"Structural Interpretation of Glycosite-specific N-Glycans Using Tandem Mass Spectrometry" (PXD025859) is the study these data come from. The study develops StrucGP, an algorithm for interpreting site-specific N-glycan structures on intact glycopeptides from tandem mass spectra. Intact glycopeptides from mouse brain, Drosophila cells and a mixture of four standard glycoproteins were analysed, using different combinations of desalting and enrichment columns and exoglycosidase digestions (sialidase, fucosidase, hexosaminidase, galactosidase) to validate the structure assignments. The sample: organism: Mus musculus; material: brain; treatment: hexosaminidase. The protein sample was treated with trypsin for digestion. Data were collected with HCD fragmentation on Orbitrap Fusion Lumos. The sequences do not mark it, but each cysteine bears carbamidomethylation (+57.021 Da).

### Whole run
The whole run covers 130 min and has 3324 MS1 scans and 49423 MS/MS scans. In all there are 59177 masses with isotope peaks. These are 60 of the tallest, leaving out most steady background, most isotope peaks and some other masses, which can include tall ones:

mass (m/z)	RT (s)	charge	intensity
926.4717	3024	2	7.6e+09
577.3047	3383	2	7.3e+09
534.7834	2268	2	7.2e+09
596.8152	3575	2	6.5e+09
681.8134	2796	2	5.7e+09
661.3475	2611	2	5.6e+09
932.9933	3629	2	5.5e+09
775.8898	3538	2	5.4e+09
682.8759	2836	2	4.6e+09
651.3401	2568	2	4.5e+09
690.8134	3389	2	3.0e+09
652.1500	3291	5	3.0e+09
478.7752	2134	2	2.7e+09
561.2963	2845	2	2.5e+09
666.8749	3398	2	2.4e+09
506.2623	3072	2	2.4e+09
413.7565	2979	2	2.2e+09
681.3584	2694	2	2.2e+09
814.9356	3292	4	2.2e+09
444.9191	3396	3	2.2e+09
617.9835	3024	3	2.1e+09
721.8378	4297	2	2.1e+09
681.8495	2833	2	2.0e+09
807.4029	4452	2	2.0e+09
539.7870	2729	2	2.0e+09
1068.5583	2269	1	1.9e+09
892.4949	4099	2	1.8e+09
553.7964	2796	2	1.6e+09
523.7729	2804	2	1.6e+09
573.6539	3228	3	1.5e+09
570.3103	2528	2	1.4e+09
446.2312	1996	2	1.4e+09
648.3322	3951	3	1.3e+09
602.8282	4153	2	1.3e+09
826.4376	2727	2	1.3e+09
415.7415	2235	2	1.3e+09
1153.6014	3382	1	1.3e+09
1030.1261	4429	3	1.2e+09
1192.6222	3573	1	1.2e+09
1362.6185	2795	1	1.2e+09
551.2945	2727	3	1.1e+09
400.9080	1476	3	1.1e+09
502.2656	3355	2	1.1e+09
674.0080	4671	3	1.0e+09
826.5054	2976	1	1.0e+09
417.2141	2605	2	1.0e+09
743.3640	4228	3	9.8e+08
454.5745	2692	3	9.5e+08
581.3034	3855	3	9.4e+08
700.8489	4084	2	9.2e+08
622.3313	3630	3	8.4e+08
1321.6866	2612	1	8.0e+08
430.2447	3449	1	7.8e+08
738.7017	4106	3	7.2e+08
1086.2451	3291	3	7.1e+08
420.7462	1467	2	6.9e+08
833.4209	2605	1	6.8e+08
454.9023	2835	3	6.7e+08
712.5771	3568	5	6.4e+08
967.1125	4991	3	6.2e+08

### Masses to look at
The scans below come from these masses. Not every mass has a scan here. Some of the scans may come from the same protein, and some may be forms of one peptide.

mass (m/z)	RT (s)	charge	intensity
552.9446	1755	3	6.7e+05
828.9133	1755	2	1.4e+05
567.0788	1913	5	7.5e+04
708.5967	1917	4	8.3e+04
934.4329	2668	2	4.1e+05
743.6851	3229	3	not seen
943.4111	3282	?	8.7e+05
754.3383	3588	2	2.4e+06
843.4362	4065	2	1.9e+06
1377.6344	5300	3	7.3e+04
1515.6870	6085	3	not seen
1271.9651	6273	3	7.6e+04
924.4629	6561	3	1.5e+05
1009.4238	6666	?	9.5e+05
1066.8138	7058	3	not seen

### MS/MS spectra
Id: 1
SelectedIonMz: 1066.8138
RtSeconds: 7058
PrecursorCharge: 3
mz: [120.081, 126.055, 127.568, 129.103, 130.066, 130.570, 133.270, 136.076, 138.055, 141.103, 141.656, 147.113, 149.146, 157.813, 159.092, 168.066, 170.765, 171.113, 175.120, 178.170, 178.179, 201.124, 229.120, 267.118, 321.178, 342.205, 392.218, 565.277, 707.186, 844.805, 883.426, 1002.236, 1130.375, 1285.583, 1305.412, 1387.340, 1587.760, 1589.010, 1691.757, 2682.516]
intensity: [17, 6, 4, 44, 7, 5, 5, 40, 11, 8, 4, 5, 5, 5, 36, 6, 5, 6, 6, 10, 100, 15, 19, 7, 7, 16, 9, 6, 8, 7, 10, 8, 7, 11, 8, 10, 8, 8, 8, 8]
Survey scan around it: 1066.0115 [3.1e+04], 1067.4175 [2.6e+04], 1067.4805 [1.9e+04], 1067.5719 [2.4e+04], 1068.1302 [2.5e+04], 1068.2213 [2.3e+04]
Matched peaks: no assignments
Best match: not identified

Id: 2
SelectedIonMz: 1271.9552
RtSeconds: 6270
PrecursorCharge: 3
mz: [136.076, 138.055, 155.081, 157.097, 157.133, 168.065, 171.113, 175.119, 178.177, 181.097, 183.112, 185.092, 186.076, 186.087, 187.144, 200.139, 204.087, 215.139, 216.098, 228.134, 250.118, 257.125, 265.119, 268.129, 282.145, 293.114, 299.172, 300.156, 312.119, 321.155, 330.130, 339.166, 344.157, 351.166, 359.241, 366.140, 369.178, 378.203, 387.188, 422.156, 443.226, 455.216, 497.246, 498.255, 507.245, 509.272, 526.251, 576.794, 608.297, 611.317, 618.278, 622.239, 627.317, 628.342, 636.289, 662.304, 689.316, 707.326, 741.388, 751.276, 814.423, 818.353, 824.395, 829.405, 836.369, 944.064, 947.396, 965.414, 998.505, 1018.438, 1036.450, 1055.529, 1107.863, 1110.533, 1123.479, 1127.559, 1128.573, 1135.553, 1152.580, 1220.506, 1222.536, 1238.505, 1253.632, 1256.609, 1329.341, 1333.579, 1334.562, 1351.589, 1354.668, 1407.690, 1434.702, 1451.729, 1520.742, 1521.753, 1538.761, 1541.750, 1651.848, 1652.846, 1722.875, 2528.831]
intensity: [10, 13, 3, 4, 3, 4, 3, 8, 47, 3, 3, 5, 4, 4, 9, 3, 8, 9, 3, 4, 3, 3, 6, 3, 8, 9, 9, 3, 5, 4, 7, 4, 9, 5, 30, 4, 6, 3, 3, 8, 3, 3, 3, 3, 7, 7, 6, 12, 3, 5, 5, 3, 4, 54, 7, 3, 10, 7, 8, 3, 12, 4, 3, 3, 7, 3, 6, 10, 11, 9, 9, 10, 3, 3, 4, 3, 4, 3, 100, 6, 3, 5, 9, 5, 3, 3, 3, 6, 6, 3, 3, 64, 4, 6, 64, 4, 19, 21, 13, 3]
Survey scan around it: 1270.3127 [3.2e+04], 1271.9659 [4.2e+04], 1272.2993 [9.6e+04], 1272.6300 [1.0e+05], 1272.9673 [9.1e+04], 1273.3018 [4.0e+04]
Matched peaks:
  136.076 immonium Y
  155.081 PG internal
  157.097 SP-28 internal
  171.113 VA internal
  175.119 y1
  185.092 SP internal
  186.087 AN internal
  187.144 a2
  200.139 QV-28 internal
  215.139 b2
  216.098 SQ internal
  228.134 QV internal
  257.125 QQ internal
  265.119 YE-28 internal
  282.145 PTT-18 internal
  293.114 YE internal
  299.172 QVA internal
  300.156 PTT internal
  312.119 EEA-18 internal
  330.130 EEA internal
  339.166 PGPS internal
  344.157 SQQ internal
  359.241 y3
  378.203 b3
  387.188 ASDI internal
  422.156 YEE internal
  443.226 SQQV internal
  507.245 b4
  576.794 y11(2+)
  608.297 a5
  611.317 y6-17
  618.278 b5-18
  627.317 y12(2+)
  628.342 y6
  636.289 b5
  689.316 b6-18
  707.326 b6
  814.423 y7
  818.353 b7-18
  836.369 b7
  947.396 b8-18
  965.414 b8
  998.505 y9
  1018.438 b9-18
  1036.450 b9
  1055.529 y10
  1123.479 b10
  1135.553 y11-17
  1152.580 y11
  1220.506 b11-18
  1238.505 b11
  1253.632 y12
  1333.579 b12-18
  1351.589 b12
  1354.668 y13
  1434.702 y14-17
  1451.729 y14
  1520.742 y15-18
  1521.753 y15-18 isotope
  1538.761 y15
  1651.848 y16
  1652.846 y16 isotope
  1722.875 y17
Best match: TLYEEAEEASDISQQVANLAISPTTPGPSWPGDALR, probability 99%
Protein: Neurochondrin (Ncdn, Q9Z0E0)

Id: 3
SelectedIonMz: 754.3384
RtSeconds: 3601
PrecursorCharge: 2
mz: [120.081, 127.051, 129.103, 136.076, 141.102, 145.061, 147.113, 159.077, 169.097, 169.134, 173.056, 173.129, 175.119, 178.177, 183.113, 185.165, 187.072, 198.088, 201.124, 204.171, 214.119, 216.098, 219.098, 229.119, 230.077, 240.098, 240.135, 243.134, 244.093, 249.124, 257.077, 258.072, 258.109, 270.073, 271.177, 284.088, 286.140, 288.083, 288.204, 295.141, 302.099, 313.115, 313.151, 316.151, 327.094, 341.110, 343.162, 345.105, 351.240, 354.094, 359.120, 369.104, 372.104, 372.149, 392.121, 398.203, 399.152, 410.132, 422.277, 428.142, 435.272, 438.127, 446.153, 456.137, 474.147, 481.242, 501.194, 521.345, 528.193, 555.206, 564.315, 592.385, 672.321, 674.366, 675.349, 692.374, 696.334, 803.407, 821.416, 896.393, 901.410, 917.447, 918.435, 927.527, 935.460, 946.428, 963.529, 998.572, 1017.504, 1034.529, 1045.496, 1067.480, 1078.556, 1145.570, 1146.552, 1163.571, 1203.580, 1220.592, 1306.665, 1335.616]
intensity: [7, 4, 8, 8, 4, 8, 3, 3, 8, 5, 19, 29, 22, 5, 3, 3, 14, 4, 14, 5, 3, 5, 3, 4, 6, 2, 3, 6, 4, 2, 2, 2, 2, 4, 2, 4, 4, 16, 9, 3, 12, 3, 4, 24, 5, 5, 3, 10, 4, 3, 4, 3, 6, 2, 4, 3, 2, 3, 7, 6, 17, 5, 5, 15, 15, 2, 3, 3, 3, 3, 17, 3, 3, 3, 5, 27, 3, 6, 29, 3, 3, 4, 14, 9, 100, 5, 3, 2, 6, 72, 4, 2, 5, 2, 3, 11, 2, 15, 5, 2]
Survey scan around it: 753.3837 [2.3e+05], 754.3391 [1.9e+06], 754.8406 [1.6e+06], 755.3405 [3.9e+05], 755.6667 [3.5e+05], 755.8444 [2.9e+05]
Matched peaks:
  120.081 immonium F
  145.061 a2
  159.077 GE-28 internal
  173.056 b2
  175.119 y1
  187.072 GE internal
  201.124 EV-28 internal
  214.119 VN internal
  216.098 NE-28 internal
  229.119 EV internal
  230.077 GDG internal
  240.098 EQ-18 internal
  244.093 NE internal
  258.109 EQ internal
  270.073 b3-18
  271.177 y2-17
  284.088 DGE-18 internal
  286.140 GEV internal
  288.083 b3
  288.204 y2
  302.099 DGE internal
  327.094 b4-18
  343.162 EVN internal
  345.105 b4
  359.120 GDGE internal
  372.149 NEQ internal
  435.272 y3
  446.153 a5
  456.137 b5-18
  474.147 b5
  501.194 NEQE internal
  555.206 b6-18
  564.315 y4
  674.366 y5-18
  675.349 y5-17
  692.374 y5
  803.407 y6-18
  821.416 y6
  917.447 y7-18
  918.435 y7-17
  935.460 y7
  1017.504 y8-17
  1034.529 y8
  1145.570 y9-18
  1146.552 y9-17
  1163.571 y9
  1220.592 y10
  1335.616 y11
Best match: DGDGEVNEQEFLR, probability 99%
Protein: Centrin-2 (Cetn2, Q9R1K9)

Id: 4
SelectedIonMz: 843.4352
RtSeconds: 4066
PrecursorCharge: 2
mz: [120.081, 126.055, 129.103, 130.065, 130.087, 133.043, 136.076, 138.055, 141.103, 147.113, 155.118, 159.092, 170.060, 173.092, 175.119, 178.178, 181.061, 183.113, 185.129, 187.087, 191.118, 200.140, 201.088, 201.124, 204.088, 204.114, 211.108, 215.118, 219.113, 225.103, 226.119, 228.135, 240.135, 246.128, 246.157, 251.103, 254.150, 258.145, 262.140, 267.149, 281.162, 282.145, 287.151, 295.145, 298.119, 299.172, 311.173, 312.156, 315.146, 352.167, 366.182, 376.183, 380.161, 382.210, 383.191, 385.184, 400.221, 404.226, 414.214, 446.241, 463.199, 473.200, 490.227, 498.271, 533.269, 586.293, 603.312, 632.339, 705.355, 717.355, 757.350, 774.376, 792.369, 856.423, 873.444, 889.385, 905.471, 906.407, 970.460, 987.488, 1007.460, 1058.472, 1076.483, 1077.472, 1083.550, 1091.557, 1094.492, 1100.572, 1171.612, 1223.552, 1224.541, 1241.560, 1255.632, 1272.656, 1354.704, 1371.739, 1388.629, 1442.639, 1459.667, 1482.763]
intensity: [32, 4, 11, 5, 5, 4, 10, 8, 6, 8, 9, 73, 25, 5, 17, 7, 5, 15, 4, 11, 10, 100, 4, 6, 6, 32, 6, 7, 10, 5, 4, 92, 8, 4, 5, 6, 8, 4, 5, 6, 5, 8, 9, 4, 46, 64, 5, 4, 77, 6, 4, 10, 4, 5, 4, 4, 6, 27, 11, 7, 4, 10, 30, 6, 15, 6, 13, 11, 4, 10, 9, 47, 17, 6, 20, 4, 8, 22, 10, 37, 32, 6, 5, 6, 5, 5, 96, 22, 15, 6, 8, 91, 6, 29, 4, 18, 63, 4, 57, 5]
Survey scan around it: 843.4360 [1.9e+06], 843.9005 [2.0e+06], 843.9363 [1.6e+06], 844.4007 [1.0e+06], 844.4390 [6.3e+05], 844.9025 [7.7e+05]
Matched peaks:
  129.103 y1-18
  130.087 y1-17
  147.113 y1
  159.092 immonium W
  262.140 y2
  287.151 a2
  298.119 b2-17
  315.146 b2
  376.183 y3
  385.184 NVGN internal
  400.221 QVTA internal
  414.214 b3
  473.200 y4-17
  490.227 y4
  603.312 y5
  717.355 y6
  757.350 y7-17
  774.376 y7
  856.423 y8-17
  873.444 y8
  970.460 y9-17
  987.488 y9
  1100.572 y10
  1171.612 y11
  1255.632 y12-17
  1272.656 y12
  1354.704 y13-17
  1482.763 y14-17
Best match: WQVTAINVGNINNDK, probability 99%
Protein: Glutamate receptor 2 (Gria2, P23819)
Likely co-fragmented peptide: NIAFFSTNCVEGTAR/2 at m/z 843.90, with y1 175.119, b2 228.135, y2 246.157, b3 299.172, y4 404.226, b4 446.241, y5 533.269, y6 632.339, y7 792.369, y8 906.407, y9 1007.460, y10 1094.492, y11 1241.560, y12 1388.629, y13 1459.667

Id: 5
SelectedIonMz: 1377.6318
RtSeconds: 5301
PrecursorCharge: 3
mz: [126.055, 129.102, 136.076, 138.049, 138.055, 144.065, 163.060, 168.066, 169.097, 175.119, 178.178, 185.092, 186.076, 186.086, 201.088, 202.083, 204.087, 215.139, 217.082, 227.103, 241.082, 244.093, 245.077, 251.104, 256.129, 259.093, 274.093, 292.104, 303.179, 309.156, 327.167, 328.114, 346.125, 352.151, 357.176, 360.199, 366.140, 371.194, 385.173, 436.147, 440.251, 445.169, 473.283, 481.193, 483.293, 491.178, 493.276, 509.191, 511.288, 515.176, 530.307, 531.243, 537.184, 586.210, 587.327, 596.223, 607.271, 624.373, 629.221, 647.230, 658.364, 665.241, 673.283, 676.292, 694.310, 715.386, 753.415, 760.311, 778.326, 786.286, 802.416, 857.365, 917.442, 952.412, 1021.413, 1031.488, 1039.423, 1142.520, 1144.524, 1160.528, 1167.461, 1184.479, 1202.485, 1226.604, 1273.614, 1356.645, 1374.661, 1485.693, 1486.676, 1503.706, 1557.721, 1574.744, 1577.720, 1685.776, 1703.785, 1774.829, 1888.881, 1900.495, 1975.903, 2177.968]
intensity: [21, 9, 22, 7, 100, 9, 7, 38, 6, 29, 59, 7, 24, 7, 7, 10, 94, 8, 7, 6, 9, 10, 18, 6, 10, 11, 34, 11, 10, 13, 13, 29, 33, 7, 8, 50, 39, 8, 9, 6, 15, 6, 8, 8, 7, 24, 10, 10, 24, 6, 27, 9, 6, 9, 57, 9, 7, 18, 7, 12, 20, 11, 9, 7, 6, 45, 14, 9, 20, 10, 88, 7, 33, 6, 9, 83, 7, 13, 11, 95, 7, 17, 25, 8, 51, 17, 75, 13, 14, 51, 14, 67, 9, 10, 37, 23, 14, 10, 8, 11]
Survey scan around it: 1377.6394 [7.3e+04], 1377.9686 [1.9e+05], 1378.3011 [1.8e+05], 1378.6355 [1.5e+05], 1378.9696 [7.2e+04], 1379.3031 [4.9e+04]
Matched peaks:
  136.076 immonium Y
  169.097 PA internal
  175.119 y1
  186.086 NA internal
  201.088 AE internal
  202.083 SN internal
  215.139 TL internal
  217.082 a2
  244.093 DQ internal
  245.077 b2
  251.104 YS internal
  256.129 PAS internal
  303.179 y2
  327.167 PASA internal
  328.114 b3-18
  346.125 b3
  352.151 TYS internal
  357.176 IDQ internal
  360.199 y3
  440.251 PASAL internal
  473.283 y4
  481.193 a4
  491.178 b4-18
  509.191 b4
  511.288 PASALA internal
  530.307 y5
  587.327 y6
  596.223 b5
  658.364 y7
  665.241 b6-18
  715.386 y8
  778.326 b7-18
  802.416 y9
  917.442 y10
  1021.413 b9-18
  1031.488 y11
  1039.423 b9
  1142.520 y12-18
  1160.528 y12
  1184.479 b10-18
  1202.485 b10
  1273.614 y13
  1356.645 y14-18
  1374.661 y14
  1485.693 y15-18
  1486.676 y15-17
  1503.706 y15
  1557.721 y16-17
  1574.744 y16
  1685.776 y17-18
  1703.785 y17
  1774.829 y18
  1888.881 y19
  1975.903 y20
Best match: DETYSSIDQYPASALALESNSNAEAETLENDSGAGGLGQR, probability 99%
Protein: Ubiquitin carboxyl-terminal hydrolase 10 (Usp10, P52479)

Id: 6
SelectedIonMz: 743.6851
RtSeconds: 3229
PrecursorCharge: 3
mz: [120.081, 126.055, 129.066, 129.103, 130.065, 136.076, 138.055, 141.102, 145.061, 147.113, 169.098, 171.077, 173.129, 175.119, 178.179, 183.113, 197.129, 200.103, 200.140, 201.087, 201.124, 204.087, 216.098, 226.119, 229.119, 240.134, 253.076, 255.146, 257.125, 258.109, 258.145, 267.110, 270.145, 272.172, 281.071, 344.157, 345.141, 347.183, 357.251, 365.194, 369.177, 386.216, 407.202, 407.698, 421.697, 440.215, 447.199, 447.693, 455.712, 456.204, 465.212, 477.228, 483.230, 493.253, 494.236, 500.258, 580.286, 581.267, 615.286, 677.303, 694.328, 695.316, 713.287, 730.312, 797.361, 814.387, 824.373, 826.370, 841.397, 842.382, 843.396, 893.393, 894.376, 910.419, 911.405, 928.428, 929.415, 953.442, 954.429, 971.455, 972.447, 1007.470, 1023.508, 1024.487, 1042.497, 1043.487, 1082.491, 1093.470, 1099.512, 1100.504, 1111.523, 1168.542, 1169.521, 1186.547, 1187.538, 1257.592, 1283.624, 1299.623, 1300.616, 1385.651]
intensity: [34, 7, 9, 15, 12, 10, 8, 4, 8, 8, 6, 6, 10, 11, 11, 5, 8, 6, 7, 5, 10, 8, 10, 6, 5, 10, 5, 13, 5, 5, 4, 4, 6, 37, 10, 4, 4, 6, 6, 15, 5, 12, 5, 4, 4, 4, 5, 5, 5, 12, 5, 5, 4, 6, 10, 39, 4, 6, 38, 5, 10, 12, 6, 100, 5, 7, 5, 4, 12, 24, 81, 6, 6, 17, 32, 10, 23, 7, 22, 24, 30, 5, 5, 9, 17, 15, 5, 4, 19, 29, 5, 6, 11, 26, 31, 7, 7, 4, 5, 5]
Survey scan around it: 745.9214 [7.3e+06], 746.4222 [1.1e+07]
Matched peaks:
  120.081 immonium F
  129.066 GA internal
  145.061 SG internal
  173.129 SL-28 internal
  175.119 y1
  183.113 SL-18 internal
  200.140 a2
  201.087 AQ(+0.98) internal
  201.124 SL internal
  216.098 QS internal
  229.119 ID internal
  240.134 LSG-18 internal
  255.146 y2-17
  258.109 GAQ(+0.98) internal
  258.145 LSG internal
  272.172 y2
  345.141 SGAQ(+0.98) internal
  347.183 b3-18
  365.194 b3
  386.216 y3
  421.697 b7(2+)
  456.204 b8-18(2+)
  465.212 b8(2+)
  483.230 y4-17
  493.253 b4
  500.258 y4
  580.286 b5
  615.286 y5
  677.303 b6-18
  694.328 y13(2+)
  695.316 b6
  713.287 y6-17
  730.312 y6
  814.387 a7
  824.373 b7-18
  826.370 y7-17
  842.382 b7
  843.396 y7
  911.405 b8-18
  929.415 b8
  954.429 y8-18
  972.447 y8
  1024.487 b9-18
  1042.497 b9
  1043.487 y9
  1082.491 y10-18
  1100.504 y10
  1111.523 b10-18
  1168.542 b11-18
  1169.521 b11-17
  1186.547 b11
  1187.538 y11
  1257.592 b12
  1300.616 y12
Best match: NLHQSN(+0.98)FSLSGAQ(+0.98)IDDNNPR, probability 50% or NLHQ(+0.98)SNFSLSGAQIDDNNPR as its M+1 isotope, probability 30% or NLHQ(+0.98)SNFSLSGAQ(+0.98)IDDNNPR, probability 10% or NLHQSNFSLSGAQ(+0.98)IDDNNPR as its M+1 isotope, probability 5%
Protein: Dihydropyrimidinase-related protein 1 (Crmp1, P97427)

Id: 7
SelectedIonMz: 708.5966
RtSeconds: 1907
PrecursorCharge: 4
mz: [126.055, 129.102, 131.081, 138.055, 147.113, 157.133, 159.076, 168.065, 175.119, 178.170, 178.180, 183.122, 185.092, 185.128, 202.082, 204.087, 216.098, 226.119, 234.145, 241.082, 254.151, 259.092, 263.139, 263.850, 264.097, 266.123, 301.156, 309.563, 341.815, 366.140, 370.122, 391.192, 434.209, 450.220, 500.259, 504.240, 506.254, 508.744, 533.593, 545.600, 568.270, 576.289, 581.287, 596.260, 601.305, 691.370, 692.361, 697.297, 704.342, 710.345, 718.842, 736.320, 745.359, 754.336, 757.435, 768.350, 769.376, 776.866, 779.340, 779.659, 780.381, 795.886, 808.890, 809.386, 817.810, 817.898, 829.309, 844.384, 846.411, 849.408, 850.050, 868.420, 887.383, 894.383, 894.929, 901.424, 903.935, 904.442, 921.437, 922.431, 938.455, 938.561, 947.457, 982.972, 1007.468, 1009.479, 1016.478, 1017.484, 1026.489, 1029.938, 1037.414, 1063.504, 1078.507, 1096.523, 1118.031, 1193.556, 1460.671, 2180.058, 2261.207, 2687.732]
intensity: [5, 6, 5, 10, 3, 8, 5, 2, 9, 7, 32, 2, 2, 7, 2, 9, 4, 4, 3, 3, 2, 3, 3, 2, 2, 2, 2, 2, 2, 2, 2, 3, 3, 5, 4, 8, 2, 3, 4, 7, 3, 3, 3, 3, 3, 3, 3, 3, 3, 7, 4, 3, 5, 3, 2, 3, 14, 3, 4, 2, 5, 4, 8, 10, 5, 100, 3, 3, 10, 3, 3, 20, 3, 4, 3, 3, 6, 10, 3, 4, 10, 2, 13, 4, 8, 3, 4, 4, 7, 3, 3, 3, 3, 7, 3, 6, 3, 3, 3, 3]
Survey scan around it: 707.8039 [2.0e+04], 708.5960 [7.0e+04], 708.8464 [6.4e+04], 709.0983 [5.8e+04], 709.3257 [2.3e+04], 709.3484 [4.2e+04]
Matched peaks:
  131.081 AS-28 internal
  157.133 a2
  159.076 AS internal
  175.119 y1
  185.128 b2
  266.123 HQ internal
  301.156 y5(2+)
  434.209 b8(2+)
  500.259 y4
  504.240 b10-18(2+)
  545.600 y15(3+)
  581.287 b5
  601.305 y5
  704.342 precursor-17(4+)
  718.842 y13(2+)
  745.359 y7
  769.376 y14(2+)
  780.381 b7
  808.890 y15-18(2+)
  809.386 y15-17(2+)
  817.898 y15(2+)
  846.411 y8
  849.408 b8-18
  850.050 y24(3+)
  868.420 b17(2+)
  894.929 y17-18(2+)
  903.935 y17(2+)
  904.442 y17(2+) isotope
  938.455 b9
  947.457 y18(2+)
  982.972 y19(2+)
  1007.468 b10-18
  1017.484 y20-18(2+)
  1026.489 y20(2+)
  1063.504 b21-18(2+)
  1078.507 b11-18
  1096.523 b11
  1193.556 y11
Best match: LAVCHQASASATPTSRPYSTGSTSTHR, probability 99%
Protein: Mitochondrial glutamate carrier 2 (Slc25a18, Q9DB41)

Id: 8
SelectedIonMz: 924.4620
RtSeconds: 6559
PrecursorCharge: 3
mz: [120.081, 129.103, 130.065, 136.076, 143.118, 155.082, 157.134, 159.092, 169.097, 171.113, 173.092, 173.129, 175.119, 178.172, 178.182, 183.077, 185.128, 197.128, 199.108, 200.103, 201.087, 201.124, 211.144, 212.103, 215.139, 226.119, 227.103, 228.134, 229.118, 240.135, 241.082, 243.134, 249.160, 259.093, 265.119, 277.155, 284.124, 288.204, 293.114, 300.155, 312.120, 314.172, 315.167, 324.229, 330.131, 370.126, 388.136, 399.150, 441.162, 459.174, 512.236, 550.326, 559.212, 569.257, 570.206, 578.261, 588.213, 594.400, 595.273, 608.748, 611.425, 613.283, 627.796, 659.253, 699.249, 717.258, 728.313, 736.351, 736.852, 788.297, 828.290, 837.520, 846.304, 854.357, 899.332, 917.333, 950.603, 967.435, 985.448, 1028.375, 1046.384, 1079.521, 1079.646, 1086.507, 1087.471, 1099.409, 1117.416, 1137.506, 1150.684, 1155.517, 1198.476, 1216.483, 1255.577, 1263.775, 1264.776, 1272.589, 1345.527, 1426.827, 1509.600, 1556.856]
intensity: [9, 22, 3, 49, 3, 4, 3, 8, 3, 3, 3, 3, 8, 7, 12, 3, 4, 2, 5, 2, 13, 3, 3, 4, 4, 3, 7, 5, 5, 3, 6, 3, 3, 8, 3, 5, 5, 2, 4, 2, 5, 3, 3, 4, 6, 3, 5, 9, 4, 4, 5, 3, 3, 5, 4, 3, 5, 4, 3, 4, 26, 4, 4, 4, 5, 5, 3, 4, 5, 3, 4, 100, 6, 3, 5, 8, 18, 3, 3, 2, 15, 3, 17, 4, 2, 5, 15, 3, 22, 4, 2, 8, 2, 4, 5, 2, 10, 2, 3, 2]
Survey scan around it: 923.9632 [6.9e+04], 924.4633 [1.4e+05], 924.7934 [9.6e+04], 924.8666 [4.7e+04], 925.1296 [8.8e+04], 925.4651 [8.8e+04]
Matched peaks:
  136.076 immonium Y
  143.118 AV-28 internal
  157.134 LA-28 internal
  171.113 AV internal
  173.092 a2
  175.119 y1
  183.077 b2-18
  185.128 LA internal
  199.108 PE-28 internal
  201.087 b2
  201.124 VE-28 internal
  211.144 LP internal
  215.139 EL-28 internal
  227.103 PE internal
  229.118 VE internal
  241.082 EE-18 internal
  243.134 EL internal
  249.160 YL-28 internal
  259.093 EE internal
  265.119 EY-28 internal
  277.155 YL internal
  288.204 y2
  293.114 EY internal
  300.155 EAV internal
  312.120 b3-18
  314.172 LAE internal
  324.229 PLL internal
  330.131 b3
  370.126 EEE-18 internal
  388.136 EEE internal
  441.162 b4-18
  459.174 b4
  550.326 PEPLL internal
  570.206 b5-18
  588.213 b5
  594.400 y5-17
  611.425 y5
  699.249 b6-18
  717.258 b6
  828.290 b7-18
  837.520 y7
  846.304 b7
  899.332 b8-18
  917.333 b8
  950.603 y8
  1028.375 b9-18
  1046.384 b9
  1079.646 y9
  1099.409 b10-18
  1117.416 b10
  1150.684 y10
  1198.476 b11-18
  1216.483 b11
  1263.775 y11
  1264.776 y11 isotope
  1345.527 b12
  1426.827 y12
Best match: EAEEEEEAEAVEYLAELPEPLLLR, probability 99%
Protein: F-box only protein 2 (Fbxo2, Q80UW2)

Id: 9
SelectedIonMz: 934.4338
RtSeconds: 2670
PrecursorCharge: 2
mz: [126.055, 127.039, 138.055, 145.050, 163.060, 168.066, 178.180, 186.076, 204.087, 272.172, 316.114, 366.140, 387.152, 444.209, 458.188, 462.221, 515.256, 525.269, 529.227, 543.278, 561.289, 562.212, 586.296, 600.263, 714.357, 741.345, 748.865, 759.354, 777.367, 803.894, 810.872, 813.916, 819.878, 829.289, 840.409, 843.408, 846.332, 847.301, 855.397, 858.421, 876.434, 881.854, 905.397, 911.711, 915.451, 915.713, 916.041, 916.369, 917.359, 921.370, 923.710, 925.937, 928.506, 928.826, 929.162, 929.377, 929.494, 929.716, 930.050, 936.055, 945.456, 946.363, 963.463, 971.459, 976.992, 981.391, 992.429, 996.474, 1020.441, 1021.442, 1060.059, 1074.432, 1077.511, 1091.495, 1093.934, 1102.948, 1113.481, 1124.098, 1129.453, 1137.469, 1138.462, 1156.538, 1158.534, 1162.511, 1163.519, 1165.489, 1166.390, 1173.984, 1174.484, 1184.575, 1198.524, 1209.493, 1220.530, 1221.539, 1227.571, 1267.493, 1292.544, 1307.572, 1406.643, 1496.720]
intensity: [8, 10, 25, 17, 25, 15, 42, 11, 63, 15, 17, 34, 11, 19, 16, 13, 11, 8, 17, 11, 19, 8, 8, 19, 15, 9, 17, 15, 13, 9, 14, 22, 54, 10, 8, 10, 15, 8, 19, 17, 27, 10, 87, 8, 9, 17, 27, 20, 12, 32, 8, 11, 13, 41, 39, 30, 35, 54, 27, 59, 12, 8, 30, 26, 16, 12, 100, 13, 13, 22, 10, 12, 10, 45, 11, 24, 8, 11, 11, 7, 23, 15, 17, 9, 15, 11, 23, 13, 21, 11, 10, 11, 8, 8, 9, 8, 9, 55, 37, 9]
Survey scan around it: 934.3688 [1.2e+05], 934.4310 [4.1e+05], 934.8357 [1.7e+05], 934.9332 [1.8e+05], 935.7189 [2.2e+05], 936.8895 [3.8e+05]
Matched peaks:
  444.209 b5-18
  462.221 b5
  543.278 b6-18
  561.289 b6
  759.354 b8-18
  777.367 b8
  858.421 b9-18
  876.434 b9
  905.397 y8
  945.456 b10-18
  963.463 b10
  992.429 y9
  1091.495 y10
  1220.530 y11
  1221.539 y11 isotope
  1307.572 y12
  1406.643 y13
Best match: SSTSVVSEVSPSSETDNR, probability 90%
Protein: Golgin subfamily A member 3 (Golga3, P55937)

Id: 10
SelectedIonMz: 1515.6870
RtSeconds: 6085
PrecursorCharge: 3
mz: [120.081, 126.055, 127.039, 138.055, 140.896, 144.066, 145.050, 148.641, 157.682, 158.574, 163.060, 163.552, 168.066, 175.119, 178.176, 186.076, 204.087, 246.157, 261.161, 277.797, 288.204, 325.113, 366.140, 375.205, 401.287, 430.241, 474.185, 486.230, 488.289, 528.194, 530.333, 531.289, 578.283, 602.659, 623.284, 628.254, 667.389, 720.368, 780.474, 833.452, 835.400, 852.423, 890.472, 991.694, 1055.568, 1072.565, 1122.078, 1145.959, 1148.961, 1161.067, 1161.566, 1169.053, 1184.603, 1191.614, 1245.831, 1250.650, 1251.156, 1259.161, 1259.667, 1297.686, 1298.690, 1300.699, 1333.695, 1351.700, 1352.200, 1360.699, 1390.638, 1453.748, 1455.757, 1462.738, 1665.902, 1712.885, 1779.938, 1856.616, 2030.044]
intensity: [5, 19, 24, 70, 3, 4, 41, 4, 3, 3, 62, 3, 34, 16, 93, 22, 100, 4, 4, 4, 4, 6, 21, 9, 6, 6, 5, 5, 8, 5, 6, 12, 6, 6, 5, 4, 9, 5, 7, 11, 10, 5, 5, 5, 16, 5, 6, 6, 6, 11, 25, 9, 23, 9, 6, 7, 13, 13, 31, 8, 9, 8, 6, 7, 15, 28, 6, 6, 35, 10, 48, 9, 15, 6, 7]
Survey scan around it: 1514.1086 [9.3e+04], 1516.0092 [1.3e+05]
Matched peaks:
  120.081 immonium F
  138.055 HexNAc fragment oxonium
  144.066 HexNAc fragment oxonium
  168.066 HexNAc-2H2O oxonium
  175.119 y1
  186.076 HexNAc-H2O oxonium
  204.087 HexNAc oxonium
  261.161 b2
  288.204 y2
  366.140 HexHexNAc oxonium
  375.205 b3
  401.287 y3
  488.289 b4
  528.194 Hex2HexNAc oxonium
  530.333 y4
  667.389 y5
  720.368 b6-18
  780.474 y6
  833.452 y15(2+)
  835.400 b7-17
  852.423 b7
  890.472 y16(2+)
  1055.568 y9
  1184.603 y10
  1259.161 Y0(2+)
  1259.667 Y0(2+) isotope
  1297.686 y11
  1298.690 y11 isotope
  1333.695 b12
  1360.699 Y1(2+)
  1455.757 y13
  1462.738 b13
  1665.902 y15
  1779.938 y16
  2030.044 y18
Best match: FLNLSYNPIGTIEGSMLHELLR, glycosylated (about 2028 Da of glycan, composition uncertain), probability 90%
Protein: Leucine-rich repeat and immunoglobulin-like domain-containing nogo receptor-interacting protein 1 (Lingo1, Q9D1T0)

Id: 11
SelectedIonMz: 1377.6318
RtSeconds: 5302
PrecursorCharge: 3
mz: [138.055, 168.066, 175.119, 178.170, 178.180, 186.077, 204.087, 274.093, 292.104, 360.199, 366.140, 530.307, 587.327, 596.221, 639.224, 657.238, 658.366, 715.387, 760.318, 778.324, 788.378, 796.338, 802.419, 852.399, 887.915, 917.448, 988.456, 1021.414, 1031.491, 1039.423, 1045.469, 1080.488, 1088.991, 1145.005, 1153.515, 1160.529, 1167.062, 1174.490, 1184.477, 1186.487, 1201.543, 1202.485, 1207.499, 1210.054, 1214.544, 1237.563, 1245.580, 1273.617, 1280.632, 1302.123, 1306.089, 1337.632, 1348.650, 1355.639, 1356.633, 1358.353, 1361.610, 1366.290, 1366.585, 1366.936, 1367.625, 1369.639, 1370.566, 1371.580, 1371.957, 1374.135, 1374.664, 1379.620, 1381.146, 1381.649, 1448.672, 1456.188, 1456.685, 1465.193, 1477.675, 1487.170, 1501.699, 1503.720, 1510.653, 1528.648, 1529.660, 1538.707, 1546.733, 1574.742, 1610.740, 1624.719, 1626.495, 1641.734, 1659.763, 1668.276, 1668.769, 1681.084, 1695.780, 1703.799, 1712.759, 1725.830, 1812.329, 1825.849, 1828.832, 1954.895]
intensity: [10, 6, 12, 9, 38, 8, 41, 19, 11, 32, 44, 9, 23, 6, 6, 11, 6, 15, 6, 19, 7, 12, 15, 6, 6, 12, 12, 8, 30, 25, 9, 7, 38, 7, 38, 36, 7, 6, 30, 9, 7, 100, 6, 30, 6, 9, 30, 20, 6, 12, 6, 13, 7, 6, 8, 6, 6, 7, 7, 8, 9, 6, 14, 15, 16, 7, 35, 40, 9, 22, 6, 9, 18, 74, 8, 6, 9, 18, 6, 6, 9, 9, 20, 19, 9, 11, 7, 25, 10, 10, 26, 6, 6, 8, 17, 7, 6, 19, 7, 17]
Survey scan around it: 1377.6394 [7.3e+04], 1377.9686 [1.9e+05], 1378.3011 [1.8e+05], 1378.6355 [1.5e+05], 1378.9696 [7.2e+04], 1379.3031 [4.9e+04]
Same precursor as scan 5 and at about the same time. Recurring here: scan 5's y10, y11, y12, y13, y14, y15, y16 and y17.
Matched peaks:
  175.119 y1
  360.199 y3
  530.307 y5
  587.327 y6
  596.221 b5
  658.366 y7
  715.387 y8
  778.324 b7-18
  796.338 b7
  802.419 y9
  852.399 y17(2+)
  887.915 y18(2+)
  917.448 y10
  988.456 y20(2+)
  1021.414 b9-18
  1031.491 y11
  1039.423 b9
  1045.469 y21(2+)
  1080.488 y22-17(2+)
  1088.991 y22(2+)
  1145.005 y23-17(2+)
  1153.515 y23(2+)
  1160.529 y12
  1174.490 a10
  1184.477 b10-18
  1201.543 y24-17(2+)
  1202.485 b10
  1210.054 y24(2+)
  1245.580 y25(2+)
  1273.617 y13
  1302.123 y26(2+)
  1337.632 y27(2+)
  1370.566 b12
  1371.580 b12 isotope
  1371.957 precursor-17(3+)
  1374.664 y14
  1381.146 y28(2+)
  1381.649 y28(2+) isotope
  1456.188 y30-18(2+)
  1456.685 y30-17(2+)
  1465.193 y30(2+)
  1503.720 y15
  1510.653 b14-18
  1528.648 b14
  1529.660 b14 isotope
  1546.733 y31(2+)
  1574.742 y16
  1610.740 y32(2+)
  1624.719 b15-17
  1641.734 b15
  1659.763 y33-17(2+)
  1668.276 y33(2+)
  1668.769 y33(2+) isotope
  1703.799 y17
  1712.759 b16
  1825.849 b17
  1954.895 b18
Best match: DETYSSIDQYPASALALESNSNAEAETLENDSGAGGLGQR, probability 99%
Protein: Ubiquitin carboxyl-terminal hydrolase 10 (Usp10, P52479)

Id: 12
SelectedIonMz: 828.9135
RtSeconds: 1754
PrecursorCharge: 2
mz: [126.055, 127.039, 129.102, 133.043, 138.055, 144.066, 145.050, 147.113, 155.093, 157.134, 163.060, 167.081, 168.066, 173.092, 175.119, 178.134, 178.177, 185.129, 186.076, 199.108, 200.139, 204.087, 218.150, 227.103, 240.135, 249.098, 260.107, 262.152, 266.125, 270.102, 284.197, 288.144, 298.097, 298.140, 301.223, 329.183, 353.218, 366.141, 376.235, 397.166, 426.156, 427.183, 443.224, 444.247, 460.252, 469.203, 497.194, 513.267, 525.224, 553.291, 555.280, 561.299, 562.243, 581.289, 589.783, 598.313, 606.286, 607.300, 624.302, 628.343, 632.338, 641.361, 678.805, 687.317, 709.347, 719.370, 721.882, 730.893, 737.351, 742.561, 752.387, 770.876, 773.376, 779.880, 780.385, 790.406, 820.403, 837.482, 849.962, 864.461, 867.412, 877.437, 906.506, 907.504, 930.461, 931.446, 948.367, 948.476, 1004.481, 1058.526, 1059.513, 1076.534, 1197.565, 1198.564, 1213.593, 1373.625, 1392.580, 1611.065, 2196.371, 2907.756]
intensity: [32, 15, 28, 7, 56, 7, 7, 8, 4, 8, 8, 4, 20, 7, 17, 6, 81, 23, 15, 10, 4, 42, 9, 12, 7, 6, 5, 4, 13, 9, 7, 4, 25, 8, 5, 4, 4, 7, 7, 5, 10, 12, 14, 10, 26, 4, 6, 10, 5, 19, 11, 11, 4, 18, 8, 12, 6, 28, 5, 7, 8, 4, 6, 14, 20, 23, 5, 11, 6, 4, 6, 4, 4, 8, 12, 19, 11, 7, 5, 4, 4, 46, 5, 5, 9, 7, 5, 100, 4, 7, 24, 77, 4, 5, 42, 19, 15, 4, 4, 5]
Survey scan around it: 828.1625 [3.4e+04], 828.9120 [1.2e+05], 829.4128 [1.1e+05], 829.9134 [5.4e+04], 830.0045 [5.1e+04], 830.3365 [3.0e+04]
Relative to scan 7, this peptide measures about 1174.54 Da lighter. Recurring here: scan 7's b2, b5, b7 and y1.
Matched peaks:
  133.043 immonium C(cam)
  157.134 a2
  173.092 AT internal
  175.119 y1
  185.129 b2
  199.108 TP internal
  260.107 VC internal
  262.152 y2
  266.125 HQ internal
  270.102 CH-28 internal
  284.197 b3
  298.097 CH internal
  397.166 VCH internal
  426.156 CHQ internal
  443.224 y4-17
  460.252 y4
  497.194 CHQA internal
  525.224 VCHQ internal
  553.291 a5
  561.299 y5
  581.289 b5
  607.300 y12(2+)
  632.338 y6
  678.805 y13-17(2+)
  687.317 y13(2+)
  709.347 b6
  719.370 y7
  752.387 a7
  773.376 y8-17
  780.385 b7
  790.406 y8
  820.403 precursor-17(2+)
  867.412 b8
  877.437 y9
  930.461 y10-18
  931.446 y10-17
  948.476 y10
  1058.526 y11-18
  1059.513 y11-17
  1076.534 y11
  1197.565 b12
  1198.564 b12 isotope
  1213.593 y12
  1373.625 y13
Best match: LAVCHQASASATPTSR, probability 99%
Protein: Mitochondrial glutamate carrier 2 (Slc25a18, Q9DB41)

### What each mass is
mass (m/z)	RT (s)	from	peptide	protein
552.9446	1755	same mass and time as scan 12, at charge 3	LAVCHQASASATPTSR	Slc25a18
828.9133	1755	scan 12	LAVCHQASASATPTSR	Slc25a18
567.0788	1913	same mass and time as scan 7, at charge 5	LAVCHQASASATPTSRPYSTGSTSTHR	Slc25a18
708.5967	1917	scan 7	LAVCHQASASATPTSRPYSTGSTSTHR	Slc25a18
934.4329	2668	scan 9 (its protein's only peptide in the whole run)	SSTSVVSEVSPSSETDNR	Golga3 (rests on one peptide)
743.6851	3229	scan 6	NLHQSN(+0.98)FSLSGAQ(+0.98)IDDNNPR (modification uncertain)	Crmp1
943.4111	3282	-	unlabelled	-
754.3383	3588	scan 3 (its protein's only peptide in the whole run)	DGDGEVNEQEFLR	Cetn2 (rests on one peptide)
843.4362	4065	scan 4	WQVTAINVGNINNDK	Gria2
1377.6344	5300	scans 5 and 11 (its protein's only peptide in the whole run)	DETYSSIDQYPASALALESNSNAEAETLENDSGAGGLGQR	Usp10 (rests on one peptide)
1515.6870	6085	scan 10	FLNLSYNPIGTIEGSMLHELLR carrying about 2028 Da of N-glycan of unsettled composition	Lingo1
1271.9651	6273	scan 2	TLYEEAEEASDISQQVANLAISPTTPGPSWPGDALR	Ncdn
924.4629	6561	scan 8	EAEEEEEAEAVEYLAELPEPLLLR	Fbxo2
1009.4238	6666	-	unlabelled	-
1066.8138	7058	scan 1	unlabelled	-

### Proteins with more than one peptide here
- Scans 7 and 12: 2 peptides of Mitochondrial glutamate carrier 2 (Slc25a18, Q9DB41). These scans cover residues 141-167 of its 320 residues.